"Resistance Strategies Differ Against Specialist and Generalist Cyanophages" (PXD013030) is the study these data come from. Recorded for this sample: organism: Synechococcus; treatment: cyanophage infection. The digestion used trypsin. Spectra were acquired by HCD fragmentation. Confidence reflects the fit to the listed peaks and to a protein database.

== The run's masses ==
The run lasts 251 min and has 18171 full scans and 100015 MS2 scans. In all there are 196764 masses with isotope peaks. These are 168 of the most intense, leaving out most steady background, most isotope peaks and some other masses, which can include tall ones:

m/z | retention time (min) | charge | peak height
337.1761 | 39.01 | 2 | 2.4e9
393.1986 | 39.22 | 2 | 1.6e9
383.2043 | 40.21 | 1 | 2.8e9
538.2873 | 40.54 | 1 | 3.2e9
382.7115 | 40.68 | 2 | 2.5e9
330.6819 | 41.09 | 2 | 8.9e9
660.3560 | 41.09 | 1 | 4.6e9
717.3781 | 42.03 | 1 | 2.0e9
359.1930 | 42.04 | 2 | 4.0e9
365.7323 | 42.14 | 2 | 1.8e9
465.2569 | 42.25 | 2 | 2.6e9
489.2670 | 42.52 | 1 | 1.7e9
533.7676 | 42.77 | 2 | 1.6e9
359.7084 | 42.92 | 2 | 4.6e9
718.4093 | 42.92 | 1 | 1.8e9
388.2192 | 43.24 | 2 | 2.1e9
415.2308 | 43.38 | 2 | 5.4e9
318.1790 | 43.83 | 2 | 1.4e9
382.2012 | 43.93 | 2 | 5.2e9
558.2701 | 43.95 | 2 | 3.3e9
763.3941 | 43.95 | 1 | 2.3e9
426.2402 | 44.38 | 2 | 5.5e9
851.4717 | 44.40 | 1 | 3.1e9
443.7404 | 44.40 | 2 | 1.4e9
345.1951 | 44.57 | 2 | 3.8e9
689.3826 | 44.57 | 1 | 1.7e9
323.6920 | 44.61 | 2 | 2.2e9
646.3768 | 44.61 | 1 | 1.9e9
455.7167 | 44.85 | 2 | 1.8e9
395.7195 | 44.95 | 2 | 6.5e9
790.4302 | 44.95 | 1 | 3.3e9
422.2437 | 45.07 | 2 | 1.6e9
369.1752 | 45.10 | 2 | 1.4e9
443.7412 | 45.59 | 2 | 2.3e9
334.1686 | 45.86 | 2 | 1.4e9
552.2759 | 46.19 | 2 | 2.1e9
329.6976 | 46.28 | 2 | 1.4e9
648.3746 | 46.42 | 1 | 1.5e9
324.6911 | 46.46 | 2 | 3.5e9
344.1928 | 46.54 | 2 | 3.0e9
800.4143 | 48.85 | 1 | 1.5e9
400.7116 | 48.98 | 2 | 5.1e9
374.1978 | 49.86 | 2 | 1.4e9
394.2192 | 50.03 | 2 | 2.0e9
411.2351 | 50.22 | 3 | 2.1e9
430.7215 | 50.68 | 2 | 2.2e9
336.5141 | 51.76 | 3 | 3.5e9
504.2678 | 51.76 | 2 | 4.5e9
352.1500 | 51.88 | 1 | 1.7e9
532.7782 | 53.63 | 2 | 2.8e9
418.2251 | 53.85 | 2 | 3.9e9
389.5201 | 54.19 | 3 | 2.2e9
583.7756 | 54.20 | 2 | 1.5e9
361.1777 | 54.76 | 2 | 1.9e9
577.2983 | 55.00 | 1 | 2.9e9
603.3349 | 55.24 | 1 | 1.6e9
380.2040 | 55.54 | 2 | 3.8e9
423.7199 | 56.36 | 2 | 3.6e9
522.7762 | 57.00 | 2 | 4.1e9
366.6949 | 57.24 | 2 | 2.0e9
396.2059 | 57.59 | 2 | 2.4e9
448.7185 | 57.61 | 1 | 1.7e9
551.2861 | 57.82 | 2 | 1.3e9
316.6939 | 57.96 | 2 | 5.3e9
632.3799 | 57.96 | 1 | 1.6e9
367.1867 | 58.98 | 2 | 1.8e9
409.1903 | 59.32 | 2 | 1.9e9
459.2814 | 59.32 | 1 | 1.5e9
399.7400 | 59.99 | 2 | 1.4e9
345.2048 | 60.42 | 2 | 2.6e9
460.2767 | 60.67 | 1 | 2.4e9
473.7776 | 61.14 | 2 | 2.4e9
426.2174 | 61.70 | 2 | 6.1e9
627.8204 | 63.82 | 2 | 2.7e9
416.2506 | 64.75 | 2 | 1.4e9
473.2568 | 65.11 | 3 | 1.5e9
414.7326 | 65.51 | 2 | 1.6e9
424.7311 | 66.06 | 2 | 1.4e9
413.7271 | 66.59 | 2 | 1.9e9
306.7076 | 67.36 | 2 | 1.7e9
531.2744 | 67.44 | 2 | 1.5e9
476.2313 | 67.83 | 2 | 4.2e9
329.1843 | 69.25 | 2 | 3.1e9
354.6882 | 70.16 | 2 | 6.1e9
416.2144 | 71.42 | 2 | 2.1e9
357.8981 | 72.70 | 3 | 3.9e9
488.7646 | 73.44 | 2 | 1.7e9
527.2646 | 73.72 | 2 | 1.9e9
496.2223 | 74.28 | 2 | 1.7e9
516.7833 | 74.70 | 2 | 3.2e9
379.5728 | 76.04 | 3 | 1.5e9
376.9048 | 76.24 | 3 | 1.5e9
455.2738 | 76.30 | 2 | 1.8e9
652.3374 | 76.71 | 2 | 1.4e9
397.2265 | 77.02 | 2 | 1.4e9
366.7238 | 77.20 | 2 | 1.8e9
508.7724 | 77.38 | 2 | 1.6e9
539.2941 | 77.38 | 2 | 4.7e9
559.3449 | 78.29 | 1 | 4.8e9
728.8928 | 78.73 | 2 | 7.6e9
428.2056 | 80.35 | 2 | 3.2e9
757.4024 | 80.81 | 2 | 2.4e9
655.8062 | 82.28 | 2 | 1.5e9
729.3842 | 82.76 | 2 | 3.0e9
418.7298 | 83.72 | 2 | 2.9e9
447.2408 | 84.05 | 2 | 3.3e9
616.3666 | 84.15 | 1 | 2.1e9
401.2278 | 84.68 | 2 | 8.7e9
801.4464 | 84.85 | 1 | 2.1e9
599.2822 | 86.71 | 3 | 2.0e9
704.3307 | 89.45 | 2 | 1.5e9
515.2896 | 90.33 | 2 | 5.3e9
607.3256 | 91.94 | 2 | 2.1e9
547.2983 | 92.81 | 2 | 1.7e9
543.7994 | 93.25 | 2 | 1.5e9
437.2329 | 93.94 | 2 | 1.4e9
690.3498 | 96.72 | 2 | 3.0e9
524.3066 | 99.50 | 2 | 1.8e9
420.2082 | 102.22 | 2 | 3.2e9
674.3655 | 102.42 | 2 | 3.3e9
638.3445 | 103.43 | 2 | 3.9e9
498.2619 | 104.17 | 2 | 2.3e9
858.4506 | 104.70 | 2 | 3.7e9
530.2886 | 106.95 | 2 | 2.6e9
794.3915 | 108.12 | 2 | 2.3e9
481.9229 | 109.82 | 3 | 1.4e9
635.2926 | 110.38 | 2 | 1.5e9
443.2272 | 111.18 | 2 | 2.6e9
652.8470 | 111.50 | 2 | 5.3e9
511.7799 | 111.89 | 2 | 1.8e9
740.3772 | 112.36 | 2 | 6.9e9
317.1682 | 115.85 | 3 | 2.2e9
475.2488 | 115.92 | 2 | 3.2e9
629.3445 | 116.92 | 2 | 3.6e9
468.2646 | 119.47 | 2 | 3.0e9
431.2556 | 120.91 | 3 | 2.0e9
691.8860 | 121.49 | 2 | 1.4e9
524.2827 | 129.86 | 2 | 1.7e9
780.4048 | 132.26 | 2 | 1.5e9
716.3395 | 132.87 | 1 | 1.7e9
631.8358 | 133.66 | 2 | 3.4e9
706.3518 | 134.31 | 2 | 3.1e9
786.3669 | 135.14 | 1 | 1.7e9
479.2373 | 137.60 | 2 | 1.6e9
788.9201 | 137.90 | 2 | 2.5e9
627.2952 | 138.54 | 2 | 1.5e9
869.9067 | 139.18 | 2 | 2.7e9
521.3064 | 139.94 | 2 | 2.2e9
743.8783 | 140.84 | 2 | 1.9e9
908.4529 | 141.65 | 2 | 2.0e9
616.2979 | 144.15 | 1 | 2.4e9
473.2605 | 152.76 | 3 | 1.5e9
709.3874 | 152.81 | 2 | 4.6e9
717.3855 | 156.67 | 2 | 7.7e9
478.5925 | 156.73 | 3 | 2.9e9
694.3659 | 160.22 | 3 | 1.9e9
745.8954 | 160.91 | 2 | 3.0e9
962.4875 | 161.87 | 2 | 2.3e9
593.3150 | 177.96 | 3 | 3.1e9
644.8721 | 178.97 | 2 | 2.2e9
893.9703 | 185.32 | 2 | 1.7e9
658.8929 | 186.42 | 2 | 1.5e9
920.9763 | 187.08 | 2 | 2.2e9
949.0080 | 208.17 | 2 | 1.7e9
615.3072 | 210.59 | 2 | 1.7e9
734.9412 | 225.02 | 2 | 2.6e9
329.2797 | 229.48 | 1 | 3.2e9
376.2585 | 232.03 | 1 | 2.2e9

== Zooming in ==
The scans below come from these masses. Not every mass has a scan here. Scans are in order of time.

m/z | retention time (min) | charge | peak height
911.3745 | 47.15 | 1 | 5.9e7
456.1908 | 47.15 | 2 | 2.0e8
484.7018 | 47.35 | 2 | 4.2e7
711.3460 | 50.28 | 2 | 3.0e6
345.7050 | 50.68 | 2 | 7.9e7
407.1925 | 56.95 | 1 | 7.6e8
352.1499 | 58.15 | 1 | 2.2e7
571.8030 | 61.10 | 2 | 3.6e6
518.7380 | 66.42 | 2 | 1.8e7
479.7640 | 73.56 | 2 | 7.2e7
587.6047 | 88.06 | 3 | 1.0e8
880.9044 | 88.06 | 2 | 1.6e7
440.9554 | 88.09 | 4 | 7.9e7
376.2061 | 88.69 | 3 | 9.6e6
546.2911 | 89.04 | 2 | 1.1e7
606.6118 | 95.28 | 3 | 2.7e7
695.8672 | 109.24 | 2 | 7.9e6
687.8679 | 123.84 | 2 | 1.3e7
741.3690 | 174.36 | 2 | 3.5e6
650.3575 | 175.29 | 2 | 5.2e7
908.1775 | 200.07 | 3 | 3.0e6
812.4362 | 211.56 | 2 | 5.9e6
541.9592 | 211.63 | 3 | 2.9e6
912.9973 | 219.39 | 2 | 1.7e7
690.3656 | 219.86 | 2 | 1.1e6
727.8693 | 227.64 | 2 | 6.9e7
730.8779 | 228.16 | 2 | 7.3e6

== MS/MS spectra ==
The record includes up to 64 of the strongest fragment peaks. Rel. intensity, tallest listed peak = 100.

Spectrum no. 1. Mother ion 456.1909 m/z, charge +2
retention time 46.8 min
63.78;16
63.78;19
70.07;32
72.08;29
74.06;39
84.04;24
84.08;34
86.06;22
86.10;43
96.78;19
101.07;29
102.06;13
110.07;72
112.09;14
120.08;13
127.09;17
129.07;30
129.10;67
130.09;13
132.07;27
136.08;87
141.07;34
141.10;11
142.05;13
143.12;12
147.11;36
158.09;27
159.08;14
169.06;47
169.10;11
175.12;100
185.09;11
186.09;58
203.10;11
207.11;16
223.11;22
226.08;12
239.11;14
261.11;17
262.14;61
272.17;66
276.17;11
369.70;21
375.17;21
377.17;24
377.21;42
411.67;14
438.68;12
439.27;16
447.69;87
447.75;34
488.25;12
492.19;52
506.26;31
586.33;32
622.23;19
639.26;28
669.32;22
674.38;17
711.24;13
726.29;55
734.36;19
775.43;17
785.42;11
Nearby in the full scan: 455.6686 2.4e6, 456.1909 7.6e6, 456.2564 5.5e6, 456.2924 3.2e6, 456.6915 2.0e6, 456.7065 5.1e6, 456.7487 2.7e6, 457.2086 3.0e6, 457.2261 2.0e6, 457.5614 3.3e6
ID: ANSFDDDK
How sure: very strong, 99%
Matched peaks: {"147.11": "y1", "262.14": "y2", "377.17": "y3", "492.19": "y4", "639.26": "y5", "726.29": "y6", "186.09": "b2", "129.10": "y1-H2O", "130.09": "y1-NH3", "411.67": "y7-H2O^2", "169.06": "b2-NH3", "158.09": "a2", "84.08": "imm. K-NH3", "120.08": "imm. F"}

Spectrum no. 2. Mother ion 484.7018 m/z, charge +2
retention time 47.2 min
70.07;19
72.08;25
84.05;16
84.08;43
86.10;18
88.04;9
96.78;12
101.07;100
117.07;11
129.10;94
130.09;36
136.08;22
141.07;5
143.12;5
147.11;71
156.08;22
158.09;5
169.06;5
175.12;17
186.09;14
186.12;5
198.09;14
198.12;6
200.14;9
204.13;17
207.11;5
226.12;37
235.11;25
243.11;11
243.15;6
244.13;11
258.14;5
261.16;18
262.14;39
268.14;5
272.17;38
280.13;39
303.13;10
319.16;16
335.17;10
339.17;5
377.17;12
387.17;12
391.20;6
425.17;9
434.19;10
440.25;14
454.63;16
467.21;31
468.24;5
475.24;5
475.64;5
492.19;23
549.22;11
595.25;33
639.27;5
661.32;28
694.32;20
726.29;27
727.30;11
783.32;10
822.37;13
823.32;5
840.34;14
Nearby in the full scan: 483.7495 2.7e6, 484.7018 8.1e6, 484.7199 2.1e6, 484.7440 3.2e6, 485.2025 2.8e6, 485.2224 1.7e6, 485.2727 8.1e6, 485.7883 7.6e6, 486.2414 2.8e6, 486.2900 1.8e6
ID: no peptide assigned

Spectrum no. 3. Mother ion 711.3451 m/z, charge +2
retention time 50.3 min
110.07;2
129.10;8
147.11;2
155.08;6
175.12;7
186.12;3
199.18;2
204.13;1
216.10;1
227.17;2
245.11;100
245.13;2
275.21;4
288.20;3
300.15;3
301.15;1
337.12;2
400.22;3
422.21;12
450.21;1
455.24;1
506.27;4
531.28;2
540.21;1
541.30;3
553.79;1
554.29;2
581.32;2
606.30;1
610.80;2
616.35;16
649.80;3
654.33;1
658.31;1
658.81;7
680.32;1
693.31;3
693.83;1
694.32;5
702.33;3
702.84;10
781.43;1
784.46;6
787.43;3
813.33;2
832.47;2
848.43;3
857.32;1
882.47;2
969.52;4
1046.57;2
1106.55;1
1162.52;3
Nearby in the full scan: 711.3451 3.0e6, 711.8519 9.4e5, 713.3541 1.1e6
ID: NSNHSTFKPYAR
How sure: strong, 90%
Matched peaks: {"175.12": "y1", "506.27": "y4", "781.43": "y6", "882.47": "y7", "969.52": "y8", "1106.55": "y9", "553.79": "y9^2", "610.80": "y10^2", "654.33": "y11^2", "540.21": "b5", "450.21": "b8-NH3^2", "702.33": "parent-H2O^2", "702.84": "parent-NH3^2", "110.07": "imm. H"}

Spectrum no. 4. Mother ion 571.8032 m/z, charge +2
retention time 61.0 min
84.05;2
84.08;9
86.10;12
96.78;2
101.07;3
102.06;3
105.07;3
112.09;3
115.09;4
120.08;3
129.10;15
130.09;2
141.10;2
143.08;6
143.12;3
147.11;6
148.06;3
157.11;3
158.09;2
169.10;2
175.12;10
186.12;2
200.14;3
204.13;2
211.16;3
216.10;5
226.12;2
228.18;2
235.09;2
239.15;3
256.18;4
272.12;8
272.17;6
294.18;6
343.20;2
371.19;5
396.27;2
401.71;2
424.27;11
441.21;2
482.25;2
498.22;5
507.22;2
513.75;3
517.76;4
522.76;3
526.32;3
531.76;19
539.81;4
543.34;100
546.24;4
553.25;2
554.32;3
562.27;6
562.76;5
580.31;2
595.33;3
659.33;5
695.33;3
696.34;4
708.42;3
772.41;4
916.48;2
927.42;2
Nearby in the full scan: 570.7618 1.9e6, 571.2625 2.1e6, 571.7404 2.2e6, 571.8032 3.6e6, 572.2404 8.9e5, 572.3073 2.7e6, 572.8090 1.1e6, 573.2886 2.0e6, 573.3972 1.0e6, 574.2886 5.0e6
ID: AAEVILHSM[Oxidation]R
How sure: very strong, 99%
Matched peaks: {"175.12": "y1", "546.24": "y4", "659.33": "y5", "772.41": "y6", "143.08": "b2", "272.12": "b3", "371.19": "b4", "157.11": "y1-H2O", "158.09": "y1-NH3", "482.25": "y4-CH4SO", "595.33": "y5-CH4SO", "708.42": "y6-CH4SO", "115.09": "a2", "539.81": "parent-CH4SO^2", "84.05": "imm. E-H2O", "86.10": "imm. L/I", "102.06": "imm. E", "112.09": "imm. R-NH3"}

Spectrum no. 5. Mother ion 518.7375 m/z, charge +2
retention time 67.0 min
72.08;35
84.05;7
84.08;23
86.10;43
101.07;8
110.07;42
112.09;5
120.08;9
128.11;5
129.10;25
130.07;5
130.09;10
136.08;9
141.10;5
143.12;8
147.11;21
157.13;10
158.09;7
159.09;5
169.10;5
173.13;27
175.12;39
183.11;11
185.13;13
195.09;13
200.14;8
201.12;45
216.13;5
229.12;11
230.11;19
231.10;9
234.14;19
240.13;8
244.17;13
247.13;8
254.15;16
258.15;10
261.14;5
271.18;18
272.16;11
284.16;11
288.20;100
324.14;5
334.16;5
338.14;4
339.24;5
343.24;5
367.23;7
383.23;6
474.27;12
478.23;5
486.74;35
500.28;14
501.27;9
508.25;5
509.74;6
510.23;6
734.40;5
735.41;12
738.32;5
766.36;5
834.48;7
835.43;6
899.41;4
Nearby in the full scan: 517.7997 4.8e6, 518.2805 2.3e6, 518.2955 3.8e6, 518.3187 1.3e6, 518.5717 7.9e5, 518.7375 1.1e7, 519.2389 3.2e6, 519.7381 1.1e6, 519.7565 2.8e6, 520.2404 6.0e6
ID: HGM[Oxidation]FWQSK
How sure: moderate, 75%
Close rivals: HGMFW[Oxidation]QSK (very weak, 5%); something unlisted (very weak, 20%)
Localization is not certain.
Matched peaks, assuming the first: {"147.11": "y1", "234.14": "y2", "899.41": "y7", "195.09": "b2", "338.14": "b5^2", "129.10": "y1-H2O", "130.09": "y1-NH3", "216.13": "y2-H2O", "486.74": "parent-CH4SO^2", "510.23": "parent-NH3^2", "84.05": "imm. Q-NH3", "84.08": "imm. K-NH3", "101.07": "imm. Q", "110.07": "imm. H", "120.08": "imm. F", "159.09": "imm. W"}

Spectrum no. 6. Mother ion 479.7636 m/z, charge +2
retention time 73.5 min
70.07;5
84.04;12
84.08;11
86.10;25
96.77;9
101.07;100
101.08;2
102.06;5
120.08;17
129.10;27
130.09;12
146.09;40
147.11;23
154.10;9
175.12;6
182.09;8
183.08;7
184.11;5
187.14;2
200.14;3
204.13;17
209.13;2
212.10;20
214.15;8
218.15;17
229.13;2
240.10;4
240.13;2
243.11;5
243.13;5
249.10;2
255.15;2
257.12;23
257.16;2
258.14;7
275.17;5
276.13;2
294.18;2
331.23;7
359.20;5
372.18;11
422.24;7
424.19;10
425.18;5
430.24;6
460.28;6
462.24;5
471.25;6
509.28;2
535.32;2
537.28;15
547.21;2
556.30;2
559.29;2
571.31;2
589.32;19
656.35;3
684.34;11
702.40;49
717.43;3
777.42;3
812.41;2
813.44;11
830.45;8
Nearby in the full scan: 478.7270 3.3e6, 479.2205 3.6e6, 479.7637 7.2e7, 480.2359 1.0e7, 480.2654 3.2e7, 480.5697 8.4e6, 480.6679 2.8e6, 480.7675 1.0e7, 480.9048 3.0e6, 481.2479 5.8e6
ID: [Carbamidomethyl]-AQLEEIAK
How sure: moderate, 70%
Close rivals: something unlisted (very weak, 30%)
Matched peaks: {"147.11": "y1", "218.15": "y2", "331.23": "y3", "460.28": "y4", "589.32": "y5", "702.40": "y6", "257.12": "b2", "812.41": "b7", "129.10": "y1-H2O", "130.09": "y1-NH3", "200.14": "y2-H2O", "571.31": "y5-H2O", "813.44": "y7-NH3", "240.10": "b2-NH3", "101.07": "a1", "229.13": "a2", "471.25": "parent-NH3^2", "243.13": "int LE", "372.18": "int LEE", "84.04": "imm. E-H2O", "84.08": "imm. K-NH3", "86.10": "imm. L/I", "102.06": "imm. E"}

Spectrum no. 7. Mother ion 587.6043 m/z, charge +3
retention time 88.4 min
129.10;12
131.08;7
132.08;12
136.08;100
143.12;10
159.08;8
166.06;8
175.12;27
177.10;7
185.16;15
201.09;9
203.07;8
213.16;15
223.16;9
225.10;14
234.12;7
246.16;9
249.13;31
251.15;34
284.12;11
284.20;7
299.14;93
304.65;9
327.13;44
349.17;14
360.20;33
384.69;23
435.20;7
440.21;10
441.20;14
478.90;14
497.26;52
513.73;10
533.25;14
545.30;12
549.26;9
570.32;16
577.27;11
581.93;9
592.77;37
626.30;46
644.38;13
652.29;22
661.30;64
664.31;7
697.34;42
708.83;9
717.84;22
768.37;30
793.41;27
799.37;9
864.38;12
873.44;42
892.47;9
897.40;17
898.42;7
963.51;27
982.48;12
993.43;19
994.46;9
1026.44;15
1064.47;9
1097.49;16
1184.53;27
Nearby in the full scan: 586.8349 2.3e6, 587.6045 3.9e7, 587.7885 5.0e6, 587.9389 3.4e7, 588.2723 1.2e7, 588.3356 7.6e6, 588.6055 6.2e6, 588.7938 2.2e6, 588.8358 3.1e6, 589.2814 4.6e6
ID: YYLHSAEEAAEHNAR
How sure: very strong, 99%
Matched peaks: {"175.12": "y1", "246.16": "y2", "360.20": "y3", "497.26": "y4", "249.13": "y4^2", "626.30": "y5", "697.34": "y6", "349.17": "y6^2", "768.37": "y7", "384.69": "y7^2", "513.73": "y9^2", "1097.49": "y10", "1184.53": "y11", "592.77": "y11^2", "661.30": "y12^2", "441.20": "y12^3", "717.84": "y13^2", "478.90": "y13^3", "799.37": "y14^2", "533.25": "y14^3", "327.13": "b2", "577.27": "b4", "664.31": "b5", "864.38": "b7", "993.43": "b8", "1064.47": "b9", "304.65": "y5-H2O^2", "440.21": "y8-H2O^2", "652.29": "y12-H2O^2", "708.83": "y13-H2O^2", "299.14": "a2", "581.93": "parent-NH3^3", "131.08": "int SA-CO", "159.08": "int SA", "201.09": "int AE", "223.16": "int LH-CO", "225.10": "int HS", "251.15": "int LH", "136.08": "imm. Y"}

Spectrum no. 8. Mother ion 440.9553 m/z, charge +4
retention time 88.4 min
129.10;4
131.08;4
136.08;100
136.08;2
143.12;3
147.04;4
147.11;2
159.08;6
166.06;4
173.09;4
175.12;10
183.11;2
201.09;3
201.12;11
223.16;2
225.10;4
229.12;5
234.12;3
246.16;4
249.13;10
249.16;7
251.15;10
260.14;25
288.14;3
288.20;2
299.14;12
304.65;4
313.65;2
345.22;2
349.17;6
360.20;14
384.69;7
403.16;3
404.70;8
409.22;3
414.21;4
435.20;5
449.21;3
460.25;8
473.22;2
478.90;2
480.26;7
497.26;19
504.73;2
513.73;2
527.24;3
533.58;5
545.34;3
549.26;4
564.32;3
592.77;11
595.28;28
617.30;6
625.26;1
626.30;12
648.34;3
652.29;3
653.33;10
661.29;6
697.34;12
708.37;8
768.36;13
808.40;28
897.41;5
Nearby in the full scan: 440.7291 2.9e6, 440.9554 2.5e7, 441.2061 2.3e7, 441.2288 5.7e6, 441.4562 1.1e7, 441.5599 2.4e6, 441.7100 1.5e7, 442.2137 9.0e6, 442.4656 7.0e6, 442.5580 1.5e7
The same neutral mass as scan 7, at another charge and at about the same time. Recurring here: scan 7's y5, y6, y6^2, y7^2, y9^2, y11^2, y12^2 and y13^3.
ID: YYLHSAEEAAEHNAR
How sure: very strong, 99%
Matched peaks: {"175.12": "y1", "246.16": "y2", "360.20": "y3", "497.26": "y4", "249.13": "y4^2", "626.30": "y5", "313.65": "y5^2", "697.34": "y6", "349.17": "y6^2", "384.69": "y7^2", "897.41": "y8", "449.21": "y8^2", "513.73": "y9^2", "549.26": "y10^2", "592.77": "y11^2", "661.29": "y12^2", "478.90": "y13^3", "304.65": "y5-H2O^2", "504.73": "y9-H2O^2", "652.29": "y12-H2O^2", "299.14": "a2", "131.08": "int SA-CO", "159.08": "int SA", "173.09": "int AE-CO", "201.09": "int AE", "223.16": "int LH-CO", "225.10": "int HS", "251.15": "int LH", "409.22": "int LHSA", "414.21": "int YLH", "136.08": "imm. Y"}

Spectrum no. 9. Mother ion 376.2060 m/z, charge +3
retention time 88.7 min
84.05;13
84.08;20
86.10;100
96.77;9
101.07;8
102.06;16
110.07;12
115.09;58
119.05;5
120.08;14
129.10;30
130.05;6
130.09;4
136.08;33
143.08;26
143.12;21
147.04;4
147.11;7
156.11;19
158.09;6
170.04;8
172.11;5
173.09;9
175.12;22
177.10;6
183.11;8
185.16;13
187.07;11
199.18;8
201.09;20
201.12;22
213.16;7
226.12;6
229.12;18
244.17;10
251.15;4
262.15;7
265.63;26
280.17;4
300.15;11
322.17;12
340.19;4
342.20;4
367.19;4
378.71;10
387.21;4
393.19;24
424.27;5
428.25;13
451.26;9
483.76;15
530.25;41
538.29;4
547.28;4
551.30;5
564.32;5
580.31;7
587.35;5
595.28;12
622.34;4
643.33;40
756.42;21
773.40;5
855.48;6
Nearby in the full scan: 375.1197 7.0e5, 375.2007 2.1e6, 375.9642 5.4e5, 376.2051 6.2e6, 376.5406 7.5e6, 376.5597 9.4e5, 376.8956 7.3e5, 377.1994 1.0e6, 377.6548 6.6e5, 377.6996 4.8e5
Against scan 4, this peptide measures about 16.00 Da lighter. The peaks in common include that scan's b2 and y1. Shifted by that mass: scan 4's y4 to 530.25, y5 to 643.33, y6 to 756.42.
ID: AAEVILHSMR
How sure: very strong, 99%
Matched peaks: {"175.12": "y1", "393.19": "y3", "530.25": "y4", "265.63": "y4^2", "643.33": "y5", "322.17": "y5^2", "756.42": "y6", "378.71": "y6^2", "855.48": "y7", "428.25": "y7^2", "143.08": "b2", "158.09": "y1-NH3", "483.76": "y8-H2O^2", "115.09": "a2", "173.09": "int AE-CO", "185.16": "int VI-CO", "201.09": "int AE", "201.12": "int EV-CO", "213.16": "int VI", "229.12": "int EV", "251.15": "int LH", "300.15": "int AEV", "342.20": "int EVI", "451.26": "int ILHS", "84.05": "imm. E-H2O", "86.10": "imm. L/I", "102.06": "imm. E", "110.07": "imm. H"}

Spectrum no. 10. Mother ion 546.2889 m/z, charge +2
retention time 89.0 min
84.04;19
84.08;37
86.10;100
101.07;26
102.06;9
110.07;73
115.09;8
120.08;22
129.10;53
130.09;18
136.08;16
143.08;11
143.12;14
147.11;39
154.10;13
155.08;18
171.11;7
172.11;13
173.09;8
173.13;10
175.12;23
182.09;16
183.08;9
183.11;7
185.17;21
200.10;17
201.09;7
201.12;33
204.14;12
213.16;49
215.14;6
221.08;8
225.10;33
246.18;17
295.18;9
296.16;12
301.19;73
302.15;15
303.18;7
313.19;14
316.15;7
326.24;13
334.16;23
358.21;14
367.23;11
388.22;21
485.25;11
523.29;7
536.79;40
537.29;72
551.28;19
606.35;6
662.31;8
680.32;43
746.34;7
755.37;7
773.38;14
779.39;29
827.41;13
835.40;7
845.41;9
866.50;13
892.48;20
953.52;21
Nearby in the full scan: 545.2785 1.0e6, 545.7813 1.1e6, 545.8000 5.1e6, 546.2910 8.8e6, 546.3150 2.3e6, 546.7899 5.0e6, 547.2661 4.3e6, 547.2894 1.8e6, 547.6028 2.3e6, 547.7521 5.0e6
ID: QALVEYSPGK
How sure: very strong, 99%
Matched peaks: {"147.11": "y1", "204.14": "y2", "301.19": "y3", "388.22": "y4", "551.28": "y5", "680.32": "y6", "779.39": "y7", "892.48": "y8", "200.10": "b2", "313.19": "b3", "129.10": "y1-H2O", "130.09": "y1-NH3", "662.31": "y6-H2O", "182.09": "b2-H2O", "183.08": "b2-NH3", "295.18": "b3-H2O", "296.16": "b3-NH3", "523.29": "b5-H2O", "773.38": "b7-H2O", "101.07": "a1", "172.11": "a2", "537.29": "parent-H2O^2", "155.08": "int PG", "185.17": "int LV-CO", "213.16": "int LV", "84.04": "imm. E-H2O", "84.08": "imm. K-NH3", "86.10": "imm. L/I", "102.06": "imm. E", "136.08": "imm. Y"}

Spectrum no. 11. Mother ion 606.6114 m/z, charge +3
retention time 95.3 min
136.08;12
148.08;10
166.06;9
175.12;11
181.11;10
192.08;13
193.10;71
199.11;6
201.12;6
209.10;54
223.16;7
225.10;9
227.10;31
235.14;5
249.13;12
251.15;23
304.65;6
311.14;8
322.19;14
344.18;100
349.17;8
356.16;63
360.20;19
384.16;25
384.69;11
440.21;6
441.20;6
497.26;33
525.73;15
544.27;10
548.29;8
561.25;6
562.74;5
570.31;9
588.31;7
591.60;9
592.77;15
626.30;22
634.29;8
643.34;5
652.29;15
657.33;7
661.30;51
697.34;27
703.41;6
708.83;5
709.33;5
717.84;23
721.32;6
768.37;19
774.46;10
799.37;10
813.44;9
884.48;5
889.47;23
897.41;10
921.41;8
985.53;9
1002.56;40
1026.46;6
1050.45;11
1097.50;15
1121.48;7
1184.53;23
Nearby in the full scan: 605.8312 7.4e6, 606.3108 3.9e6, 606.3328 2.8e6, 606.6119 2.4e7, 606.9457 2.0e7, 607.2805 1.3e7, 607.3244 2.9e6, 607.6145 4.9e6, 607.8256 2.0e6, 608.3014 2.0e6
Relative to scan 8, the neutral mass is about 57.02 Da heavier. The peaks in common include that scan's y4, y4^2, y5, y6, y6^2, y7^2, y8 and y11^2.
ID: [Carbamidomethyl]-YYLHSAEEAAEHNAR
How sure: moderate, 80%
Close rivals: something unlisted (very weak, 20%)
Matched peaks: {"175.12": "y1", "360.20": "y3", "497.26": "y4", "249.13": "y4^2", "626.30": "y5", "697.34": "y6", "349.17": "y6^2", "768.37": "y7", "384.69": "y7^2", "897.41": "y8", "1026.46": "y9", "1097.50": "y10", "1184.53": "y11", "592.77": "y11^2", "441.20": "y12^3", "717.84": "y13^2", "799.37": "y14^2", "384.16": "b2", "634.29": "b4", "721.32": "b5", "921.41": "b7", "1050.45": "b8", "525.73": "b8^2", "1121.48": "b9", "561.25": "b9^2", "661.30": "b11^2", "304.65": "y5-H2O^2", "440.21": "y8-H2O^2", "708.83": "y13-H2O^2", "709.33": "y13-NH3^2", "652.29": "b11-H2O^2", "193.10": "a1", "356.16": "a2", "223.16": "int LH-CO", "225.10": "int HS", "251.15": "int LH", "136.08": "imm. Y"}

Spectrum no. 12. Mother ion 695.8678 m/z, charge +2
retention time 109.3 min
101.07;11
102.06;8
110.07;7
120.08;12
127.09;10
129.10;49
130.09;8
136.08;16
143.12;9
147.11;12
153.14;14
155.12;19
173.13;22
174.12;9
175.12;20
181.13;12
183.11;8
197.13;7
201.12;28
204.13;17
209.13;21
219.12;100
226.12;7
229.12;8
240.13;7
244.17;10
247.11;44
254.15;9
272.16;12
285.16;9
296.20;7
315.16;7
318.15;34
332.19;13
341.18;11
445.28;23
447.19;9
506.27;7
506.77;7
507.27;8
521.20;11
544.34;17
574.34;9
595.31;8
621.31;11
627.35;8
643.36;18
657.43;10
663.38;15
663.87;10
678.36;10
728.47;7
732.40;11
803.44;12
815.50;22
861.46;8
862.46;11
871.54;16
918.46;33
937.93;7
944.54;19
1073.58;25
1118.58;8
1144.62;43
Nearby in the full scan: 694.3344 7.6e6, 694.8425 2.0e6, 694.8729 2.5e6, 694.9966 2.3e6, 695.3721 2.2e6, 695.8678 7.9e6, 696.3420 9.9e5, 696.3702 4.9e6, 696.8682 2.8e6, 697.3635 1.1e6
ID: M[Oxidation]VAEESAIVLQGK
How sure: very strong, 99%
Matched peaks: {"147.11": "y1", "204.13": "y2", "332.19": "y3", "445.28": "y4", "544.34": "y5", "657.43": "y6", "728.47": "y7", "815.50": "y8", "944.54": "y9", "1073.58": "y10", "1144.62": "y11", "247.11": "b2", "318.15": "b3", "447.19": "b4", "129.10": "y1-H2O", "130.09": "y1-NH3", "315.16": "y3-NH3", "183.11": "b2-CH4SO", "254.15": "b3-CH4SO", "219.12": "a2", "272.16": "int SAI", "101.07": "imm. Q", "102.06": "imm. E"}

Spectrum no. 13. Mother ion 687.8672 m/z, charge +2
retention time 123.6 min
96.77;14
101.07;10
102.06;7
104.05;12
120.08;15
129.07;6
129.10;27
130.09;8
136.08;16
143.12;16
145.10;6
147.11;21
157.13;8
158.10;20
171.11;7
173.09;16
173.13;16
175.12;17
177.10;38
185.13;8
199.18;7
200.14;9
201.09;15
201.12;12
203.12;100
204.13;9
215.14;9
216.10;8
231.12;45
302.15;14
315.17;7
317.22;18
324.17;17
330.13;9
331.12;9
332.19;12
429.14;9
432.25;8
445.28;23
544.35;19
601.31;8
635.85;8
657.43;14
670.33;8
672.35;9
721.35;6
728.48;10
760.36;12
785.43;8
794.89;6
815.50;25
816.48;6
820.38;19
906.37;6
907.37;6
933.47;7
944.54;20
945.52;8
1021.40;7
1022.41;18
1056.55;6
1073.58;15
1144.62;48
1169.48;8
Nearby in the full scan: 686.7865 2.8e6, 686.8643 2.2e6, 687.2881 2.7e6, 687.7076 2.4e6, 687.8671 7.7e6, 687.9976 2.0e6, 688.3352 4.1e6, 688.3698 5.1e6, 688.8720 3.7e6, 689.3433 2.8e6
Against scan 12, the neutral mass is about 16.00 Da lighter. Shared peaks include that scan's y3, y4, y5, y6, y8, y9, y10 and y11. Shifted by that mass: that scan's b2 to 231.12, b3 to 302.15.
ID: MVAEESAIVLQGK
How sure: very strong, 99%
Matched peaks: {"147.11": "y1", "204.13": "y2", "332.19": "y3", "445.28": "y4", "544.35": "y5", "657.43": "y6", "815.50": "y8", "944.54": "y9", "1073.58": "y10", "1144.62": "y11", "231.12": "b2", "302.15": "b3", "129.10": "y1-H2O", "130.09": "y1-NH3", "315.17": "y3-NH3", "1056.55": "y10-NH3", "203.12": "a2", "143.12": "int VA-CO", "157.13": "int AI-CO", "171.11": "int VA", "173.09": "int AE-CO", "185.13": "int AI", "201.09": "int AE", "330.13": "int AEE", "101.07": "imm. Q", "102.06": "imm. E", "104.05": "imm. M"}

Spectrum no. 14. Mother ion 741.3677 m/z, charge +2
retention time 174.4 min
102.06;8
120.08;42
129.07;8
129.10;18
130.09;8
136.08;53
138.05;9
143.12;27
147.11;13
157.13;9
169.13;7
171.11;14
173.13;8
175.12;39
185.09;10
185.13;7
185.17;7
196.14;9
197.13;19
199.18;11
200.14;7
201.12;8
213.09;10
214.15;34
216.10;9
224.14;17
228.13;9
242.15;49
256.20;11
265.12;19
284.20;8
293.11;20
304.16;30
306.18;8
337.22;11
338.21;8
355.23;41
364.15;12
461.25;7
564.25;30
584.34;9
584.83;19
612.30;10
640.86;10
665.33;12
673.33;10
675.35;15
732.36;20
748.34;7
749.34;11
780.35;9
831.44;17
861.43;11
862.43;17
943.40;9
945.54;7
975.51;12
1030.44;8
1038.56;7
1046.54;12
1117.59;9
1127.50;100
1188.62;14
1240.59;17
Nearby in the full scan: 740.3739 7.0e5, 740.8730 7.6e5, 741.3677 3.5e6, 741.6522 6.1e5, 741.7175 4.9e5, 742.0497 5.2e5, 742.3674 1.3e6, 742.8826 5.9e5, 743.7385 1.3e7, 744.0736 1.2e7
ID: QLLPSYDVFDER
How sure: very strong, 99%
Matched peaks: {"175.12": "y1", "304.16": "y2", "665.33": "y5", "780.35": "y6", "1030.44": "y8", "1127.50": "y9", "564.25": "y9^2", "1240.59": "y10", "242.15": "b2", "355.23": "b3", "224.14": "b2-H2O", "337.22": "b3-H2O", "338.21": "b3-NH3", "214.15": "a2", "732.36": "parent-H2O^2", "185.09": "int PS", "102.06": "imm. E", "120.08": "imm. F", "136.08": "imm. Y"}

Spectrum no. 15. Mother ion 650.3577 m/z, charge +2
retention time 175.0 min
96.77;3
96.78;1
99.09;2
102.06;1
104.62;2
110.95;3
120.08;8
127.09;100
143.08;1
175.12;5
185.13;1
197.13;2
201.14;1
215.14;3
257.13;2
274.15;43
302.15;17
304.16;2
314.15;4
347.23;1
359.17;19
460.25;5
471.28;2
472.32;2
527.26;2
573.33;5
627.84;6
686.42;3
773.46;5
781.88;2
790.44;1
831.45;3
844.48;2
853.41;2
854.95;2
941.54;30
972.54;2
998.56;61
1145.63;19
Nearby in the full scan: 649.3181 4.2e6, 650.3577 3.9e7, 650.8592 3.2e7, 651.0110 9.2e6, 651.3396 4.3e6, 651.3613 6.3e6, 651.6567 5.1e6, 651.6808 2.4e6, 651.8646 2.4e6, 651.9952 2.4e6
ID: [Carbamidomethyl]-PFGPASLLGVER
How sure: moderate, 80%
Close rivals: something unlisted (very weak, 20%)
Matched peaks: {"175.12": "y1", "304.16": "y2", "460.25": "y4", "573.33": "y5", "686.42": "y6", "773.46": "y7", "844.48": "y8", "941.54": "y9", "471.28": "y9^2", "998.56": "y10", "1145.63": "y11", "302.15": "b2", "359.17": "b3", "527.26": "b5", "127.09": "a1", "274.15": "a2", "102.06": "imm. E", "120.08": "imm. F"}

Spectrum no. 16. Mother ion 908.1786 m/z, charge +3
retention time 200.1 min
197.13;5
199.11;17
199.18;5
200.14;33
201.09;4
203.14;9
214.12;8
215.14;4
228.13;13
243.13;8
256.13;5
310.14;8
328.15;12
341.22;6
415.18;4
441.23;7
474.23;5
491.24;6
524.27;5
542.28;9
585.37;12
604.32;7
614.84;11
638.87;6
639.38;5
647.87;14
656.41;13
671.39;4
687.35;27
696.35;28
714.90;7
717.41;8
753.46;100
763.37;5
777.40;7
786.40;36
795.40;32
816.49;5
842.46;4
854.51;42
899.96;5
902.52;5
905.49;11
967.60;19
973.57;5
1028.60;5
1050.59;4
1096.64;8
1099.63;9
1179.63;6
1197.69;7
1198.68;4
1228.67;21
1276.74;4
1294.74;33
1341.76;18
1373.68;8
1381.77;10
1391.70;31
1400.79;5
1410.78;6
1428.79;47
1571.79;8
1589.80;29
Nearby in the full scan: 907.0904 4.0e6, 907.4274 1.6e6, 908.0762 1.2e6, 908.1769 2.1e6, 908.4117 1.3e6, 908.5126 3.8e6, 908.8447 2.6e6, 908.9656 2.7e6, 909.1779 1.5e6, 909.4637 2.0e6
ID: TTALIRPFGAAELSPTELTPAPISLR
How sure: strong, 90%
Matched peaks: {"585.37": "y5", "854.51": "y8", "967.60": "y9", "1096.64": "y10", "1197.69": "y11", "1294.74": "y12", "647.87": "y12^2", "1381.77": "y13", "656.41": "b6", "753.46": "b7", "1028.60": "b10", "1099.63": "b11", "1228.67": "b12", "614.84": "b12^2", "1341.76": "b13", "1428.79": "b14", "714.90": "b14^2", "1276.74": "y12-H2O", "638.87": "y12-H2O^2", "256.13": "b3-H2O", "639.38": "b6-NH3", "1410.78": "b14-H2O", "1400.79": "a14", "199.11": "int PT", "201.09": "int AE", "310.14": "int PTE-H2O", "328.15": "int PTE", "415.18": "int SPTE", "441.23": "int PTEL", "542.28": "int PTELT"}

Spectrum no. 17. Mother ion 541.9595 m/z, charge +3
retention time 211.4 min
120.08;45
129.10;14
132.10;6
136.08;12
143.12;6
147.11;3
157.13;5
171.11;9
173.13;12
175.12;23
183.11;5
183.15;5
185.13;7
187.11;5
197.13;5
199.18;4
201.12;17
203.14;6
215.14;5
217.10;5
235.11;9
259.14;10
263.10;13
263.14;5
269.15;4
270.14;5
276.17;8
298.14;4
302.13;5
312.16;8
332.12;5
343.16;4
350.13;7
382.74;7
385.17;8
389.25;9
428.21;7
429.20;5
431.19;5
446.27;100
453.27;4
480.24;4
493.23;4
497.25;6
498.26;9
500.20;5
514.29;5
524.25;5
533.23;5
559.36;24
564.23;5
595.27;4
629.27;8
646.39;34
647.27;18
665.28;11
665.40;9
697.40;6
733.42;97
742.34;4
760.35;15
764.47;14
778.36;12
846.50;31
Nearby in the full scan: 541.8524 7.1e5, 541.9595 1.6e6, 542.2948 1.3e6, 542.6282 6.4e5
ID: FDSVDTIISSIGITR
How sure: very strong, 99%
Matched peaks: {"175.12": "y1", "276.17": "y2", "389.25": "y3", "446.27": "y4", "559.36": "y5", "646.39": "y6", "733.42": "y7", "846.50": "y8", "263.10": "b2", "350.13": "b3", "564.23": "b5", "665.28": "b6", "778.36": "b7", "259.14": "y2-NH3", "332.12": "b3-H2O", "431.19": "b4-H2O", "647.27": "b6-H2O", "760.35": "b7-H2O", "235.11": "a2", "143.12": "int IG-CO", "171.11": "int IG", "173.13": "int IS-CO", "183.11": "int IS-H2O", "187.11": "int SV", "197.13": "int TI-H2O", "201.12": "int IS", "215.14": "int TI", "302.13": "int DSV", "120.08": "imm. F"}

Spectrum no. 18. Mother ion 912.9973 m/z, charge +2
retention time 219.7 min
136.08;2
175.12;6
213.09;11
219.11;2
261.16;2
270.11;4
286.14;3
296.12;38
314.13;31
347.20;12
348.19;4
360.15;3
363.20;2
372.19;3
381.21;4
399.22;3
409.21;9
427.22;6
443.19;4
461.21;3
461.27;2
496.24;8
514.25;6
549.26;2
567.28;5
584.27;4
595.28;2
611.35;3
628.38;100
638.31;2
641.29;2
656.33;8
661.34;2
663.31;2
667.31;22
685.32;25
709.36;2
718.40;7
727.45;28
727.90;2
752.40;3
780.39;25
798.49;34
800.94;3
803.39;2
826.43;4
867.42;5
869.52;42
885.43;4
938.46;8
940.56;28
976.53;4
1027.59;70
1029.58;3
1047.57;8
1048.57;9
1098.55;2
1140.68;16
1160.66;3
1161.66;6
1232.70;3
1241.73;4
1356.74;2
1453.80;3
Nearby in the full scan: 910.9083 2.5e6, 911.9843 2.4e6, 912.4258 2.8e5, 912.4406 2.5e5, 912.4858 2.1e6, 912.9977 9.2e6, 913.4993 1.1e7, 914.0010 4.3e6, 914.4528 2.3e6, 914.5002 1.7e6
ID: [Gln->pyro-Glu]-QIFPDTLSAAAVPAITAR
How sure: very strong, 99%
Matched peaks: {"175.12": "y1", "347.20": "y3", "628.38": "y6", "727.45": "y7", "798.49": "y8", "869.52": "y9", "940.56": "y10", "1027.59": "y11", "1140.68": "y12", "1241.73": "y13", "1356.74": "y14", "1453.80": "y15", "800.94": "y16^2", "372.19": "b3", "584.27": "b5", "685.32": "b6", "885.43": "b8", "1098.55": "b11", "611.35": "y6-NH3", "718.40": "y15-H2O^2", "667.31": "b6-H2O", "780.39": "b7-H2O", "867.42": "b8-H2O", "938.46": "b9-H2O", "213.09": "int PD", "296.12": "int PDT-H2O", "314.13": "int PDT", "360.15": "int FPD", "427.22": "int PDTL", "514.25": "int PDTLS"}

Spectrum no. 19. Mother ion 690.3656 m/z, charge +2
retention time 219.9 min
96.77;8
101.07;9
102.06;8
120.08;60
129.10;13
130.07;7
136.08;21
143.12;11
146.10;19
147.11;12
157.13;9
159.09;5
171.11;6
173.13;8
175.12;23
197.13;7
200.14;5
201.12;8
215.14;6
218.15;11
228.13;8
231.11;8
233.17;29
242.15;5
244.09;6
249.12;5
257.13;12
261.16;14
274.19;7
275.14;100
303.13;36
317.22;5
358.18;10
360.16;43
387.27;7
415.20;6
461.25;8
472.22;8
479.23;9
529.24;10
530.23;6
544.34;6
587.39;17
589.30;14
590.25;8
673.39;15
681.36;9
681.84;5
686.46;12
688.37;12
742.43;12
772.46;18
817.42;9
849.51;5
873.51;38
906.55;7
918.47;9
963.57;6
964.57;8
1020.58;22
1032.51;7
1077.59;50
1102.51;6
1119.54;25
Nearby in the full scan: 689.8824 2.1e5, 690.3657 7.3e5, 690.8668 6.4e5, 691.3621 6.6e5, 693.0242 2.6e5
ID: [Delta:H(2)C(2)]-EFGFTVENLVAK
How sure: strong, 90%
Matched peaks: {"147.11": "y1", "218.15": "y2", "317.22": "y3", "544.34": "y5", "673.39": "y6", "772.46": "y7", "873.51": "y8", "1020.58": "y9", "1077.59": "y10", "303.13": "b2", "360.16": "b3", "129.10": "y1-H2O", "200.14": "y2-H2O", "201.12": "y2-NH3", "275.14": "a2", "681.36": "parent-H2O^2", "143.12": "int VA-CO", "171.11": "int VA", "228.13": "int NL", "231.11": "int FT-H2O", "244.09": "int EN", "249.12": "int FT", "102.06": "imm. E", "120.08": "imm. F"}

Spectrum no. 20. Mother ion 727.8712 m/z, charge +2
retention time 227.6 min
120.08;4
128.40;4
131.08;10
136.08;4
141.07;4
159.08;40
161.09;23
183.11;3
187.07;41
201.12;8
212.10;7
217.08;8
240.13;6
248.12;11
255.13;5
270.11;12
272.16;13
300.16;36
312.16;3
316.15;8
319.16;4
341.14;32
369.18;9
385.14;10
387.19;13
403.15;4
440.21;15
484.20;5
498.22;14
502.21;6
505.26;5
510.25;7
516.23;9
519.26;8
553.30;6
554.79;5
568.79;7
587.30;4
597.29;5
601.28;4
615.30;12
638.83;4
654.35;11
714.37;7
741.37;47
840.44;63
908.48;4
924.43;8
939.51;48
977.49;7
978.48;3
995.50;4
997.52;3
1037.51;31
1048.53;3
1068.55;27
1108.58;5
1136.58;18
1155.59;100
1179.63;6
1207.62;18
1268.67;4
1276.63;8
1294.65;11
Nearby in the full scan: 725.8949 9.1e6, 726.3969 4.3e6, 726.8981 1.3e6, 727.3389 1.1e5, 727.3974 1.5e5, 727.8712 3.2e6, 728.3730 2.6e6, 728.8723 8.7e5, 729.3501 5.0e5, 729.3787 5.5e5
ID: no peptide assigned

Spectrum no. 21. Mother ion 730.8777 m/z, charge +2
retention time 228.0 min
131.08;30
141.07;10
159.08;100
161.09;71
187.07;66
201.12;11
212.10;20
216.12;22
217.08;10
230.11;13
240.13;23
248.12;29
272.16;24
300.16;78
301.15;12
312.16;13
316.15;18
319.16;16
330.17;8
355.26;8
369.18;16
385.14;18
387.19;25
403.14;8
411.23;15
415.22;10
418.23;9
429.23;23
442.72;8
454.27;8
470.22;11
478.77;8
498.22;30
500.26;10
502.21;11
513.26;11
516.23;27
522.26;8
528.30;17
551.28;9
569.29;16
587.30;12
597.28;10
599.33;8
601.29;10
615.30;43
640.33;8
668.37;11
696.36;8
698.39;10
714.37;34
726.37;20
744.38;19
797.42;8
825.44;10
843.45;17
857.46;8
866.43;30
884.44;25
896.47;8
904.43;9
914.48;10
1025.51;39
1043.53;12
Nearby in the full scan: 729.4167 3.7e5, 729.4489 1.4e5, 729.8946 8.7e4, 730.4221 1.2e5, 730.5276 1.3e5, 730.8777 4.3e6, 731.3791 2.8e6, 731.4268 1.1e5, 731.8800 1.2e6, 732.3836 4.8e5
ID: DAISEVVS[Formyl]TLVASAA
How sure: weak, 45%
Close rivals: DAISEVVST[Formyl]LVASAA (very weak, 25%); something unlisted (very weak, 30%)
Localization is not certain.
Matched peaks, assuming the first: {"161.09": "y2", "248.12": "y3", "319.16": "y4", "418.23": "y5", "187.07": "b2", "300.16": "b3", "387.19": "b4", "516.23": "b5", "615.30": "b6", "714.37": "b7", "1043.53": "b10", "230.11": "y3-H2O", "301.15": "y4-H2O", "369.18": "b4-H2O", "498.22": "b5-H2O", "597.28": "b6-H2O", "696.36": "b7-H2O", "1025.51": "b10-H2O", "159.08": "a2", "272.16": "a3", "201.12": "int IS", "217.08": "int SE", "312.16": "int ISE-H2O", "316.15": "int SEV", "330.17": "int ISE", "415.22": "int SEVV", "429.23": "int ISEV"}

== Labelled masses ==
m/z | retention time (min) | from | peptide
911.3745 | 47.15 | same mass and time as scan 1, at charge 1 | ANSFDDDK
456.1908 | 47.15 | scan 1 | ANSFDDDK
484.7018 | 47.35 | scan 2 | unknown
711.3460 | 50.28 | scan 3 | NSNHSTFKPYAR
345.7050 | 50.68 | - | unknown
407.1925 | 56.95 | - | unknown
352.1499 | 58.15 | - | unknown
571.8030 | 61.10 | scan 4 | AAEVILHSM[Oxidation]R
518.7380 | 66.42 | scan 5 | HGM[Oxidation]FWQSK (uncertain)
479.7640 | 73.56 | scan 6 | [Carbamidomethyl]-AQLEEIAK (uncertain)
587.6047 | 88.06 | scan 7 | YYLHSAEEAAEHNAR
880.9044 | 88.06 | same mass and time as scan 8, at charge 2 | YYLHSAEEAAEHNAR
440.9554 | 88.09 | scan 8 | YYLHSAEEAAEHNAR
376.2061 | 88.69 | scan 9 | AAEVILHSMR
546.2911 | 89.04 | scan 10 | QALVEYSPGK
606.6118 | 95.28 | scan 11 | [Carbamidomethyl]-YYLHSAEEAAEHNAR (uncertain)
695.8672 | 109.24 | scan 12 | M[Oxidation]VAEESAIVLQGK
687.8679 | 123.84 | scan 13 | MVAEESAIVLQGK
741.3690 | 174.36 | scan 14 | QLLPSYDVFDER
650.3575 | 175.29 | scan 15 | [Carbamidomethyl]-PFGPASLLGVER (uncertain)
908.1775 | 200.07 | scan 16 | TTALIRPFGAAELSPTELTPAPISLR
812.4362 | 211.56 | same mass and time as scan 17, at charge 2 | FDSVDTIISSIGITR
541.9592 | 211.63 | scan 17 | FDSVDTIISSIGITR
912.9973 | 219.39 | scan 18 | [Gln->pyro-Glu]-QIFPDTLSAAAVPAITAR
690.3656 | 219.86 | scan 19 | [Delta:H(2)C(2)]-EFGFTVENLVAK
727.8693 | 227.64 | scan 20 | unknown
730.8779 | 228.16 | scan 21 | DAISEVVS[Formyl]TLVASAA (only a guess)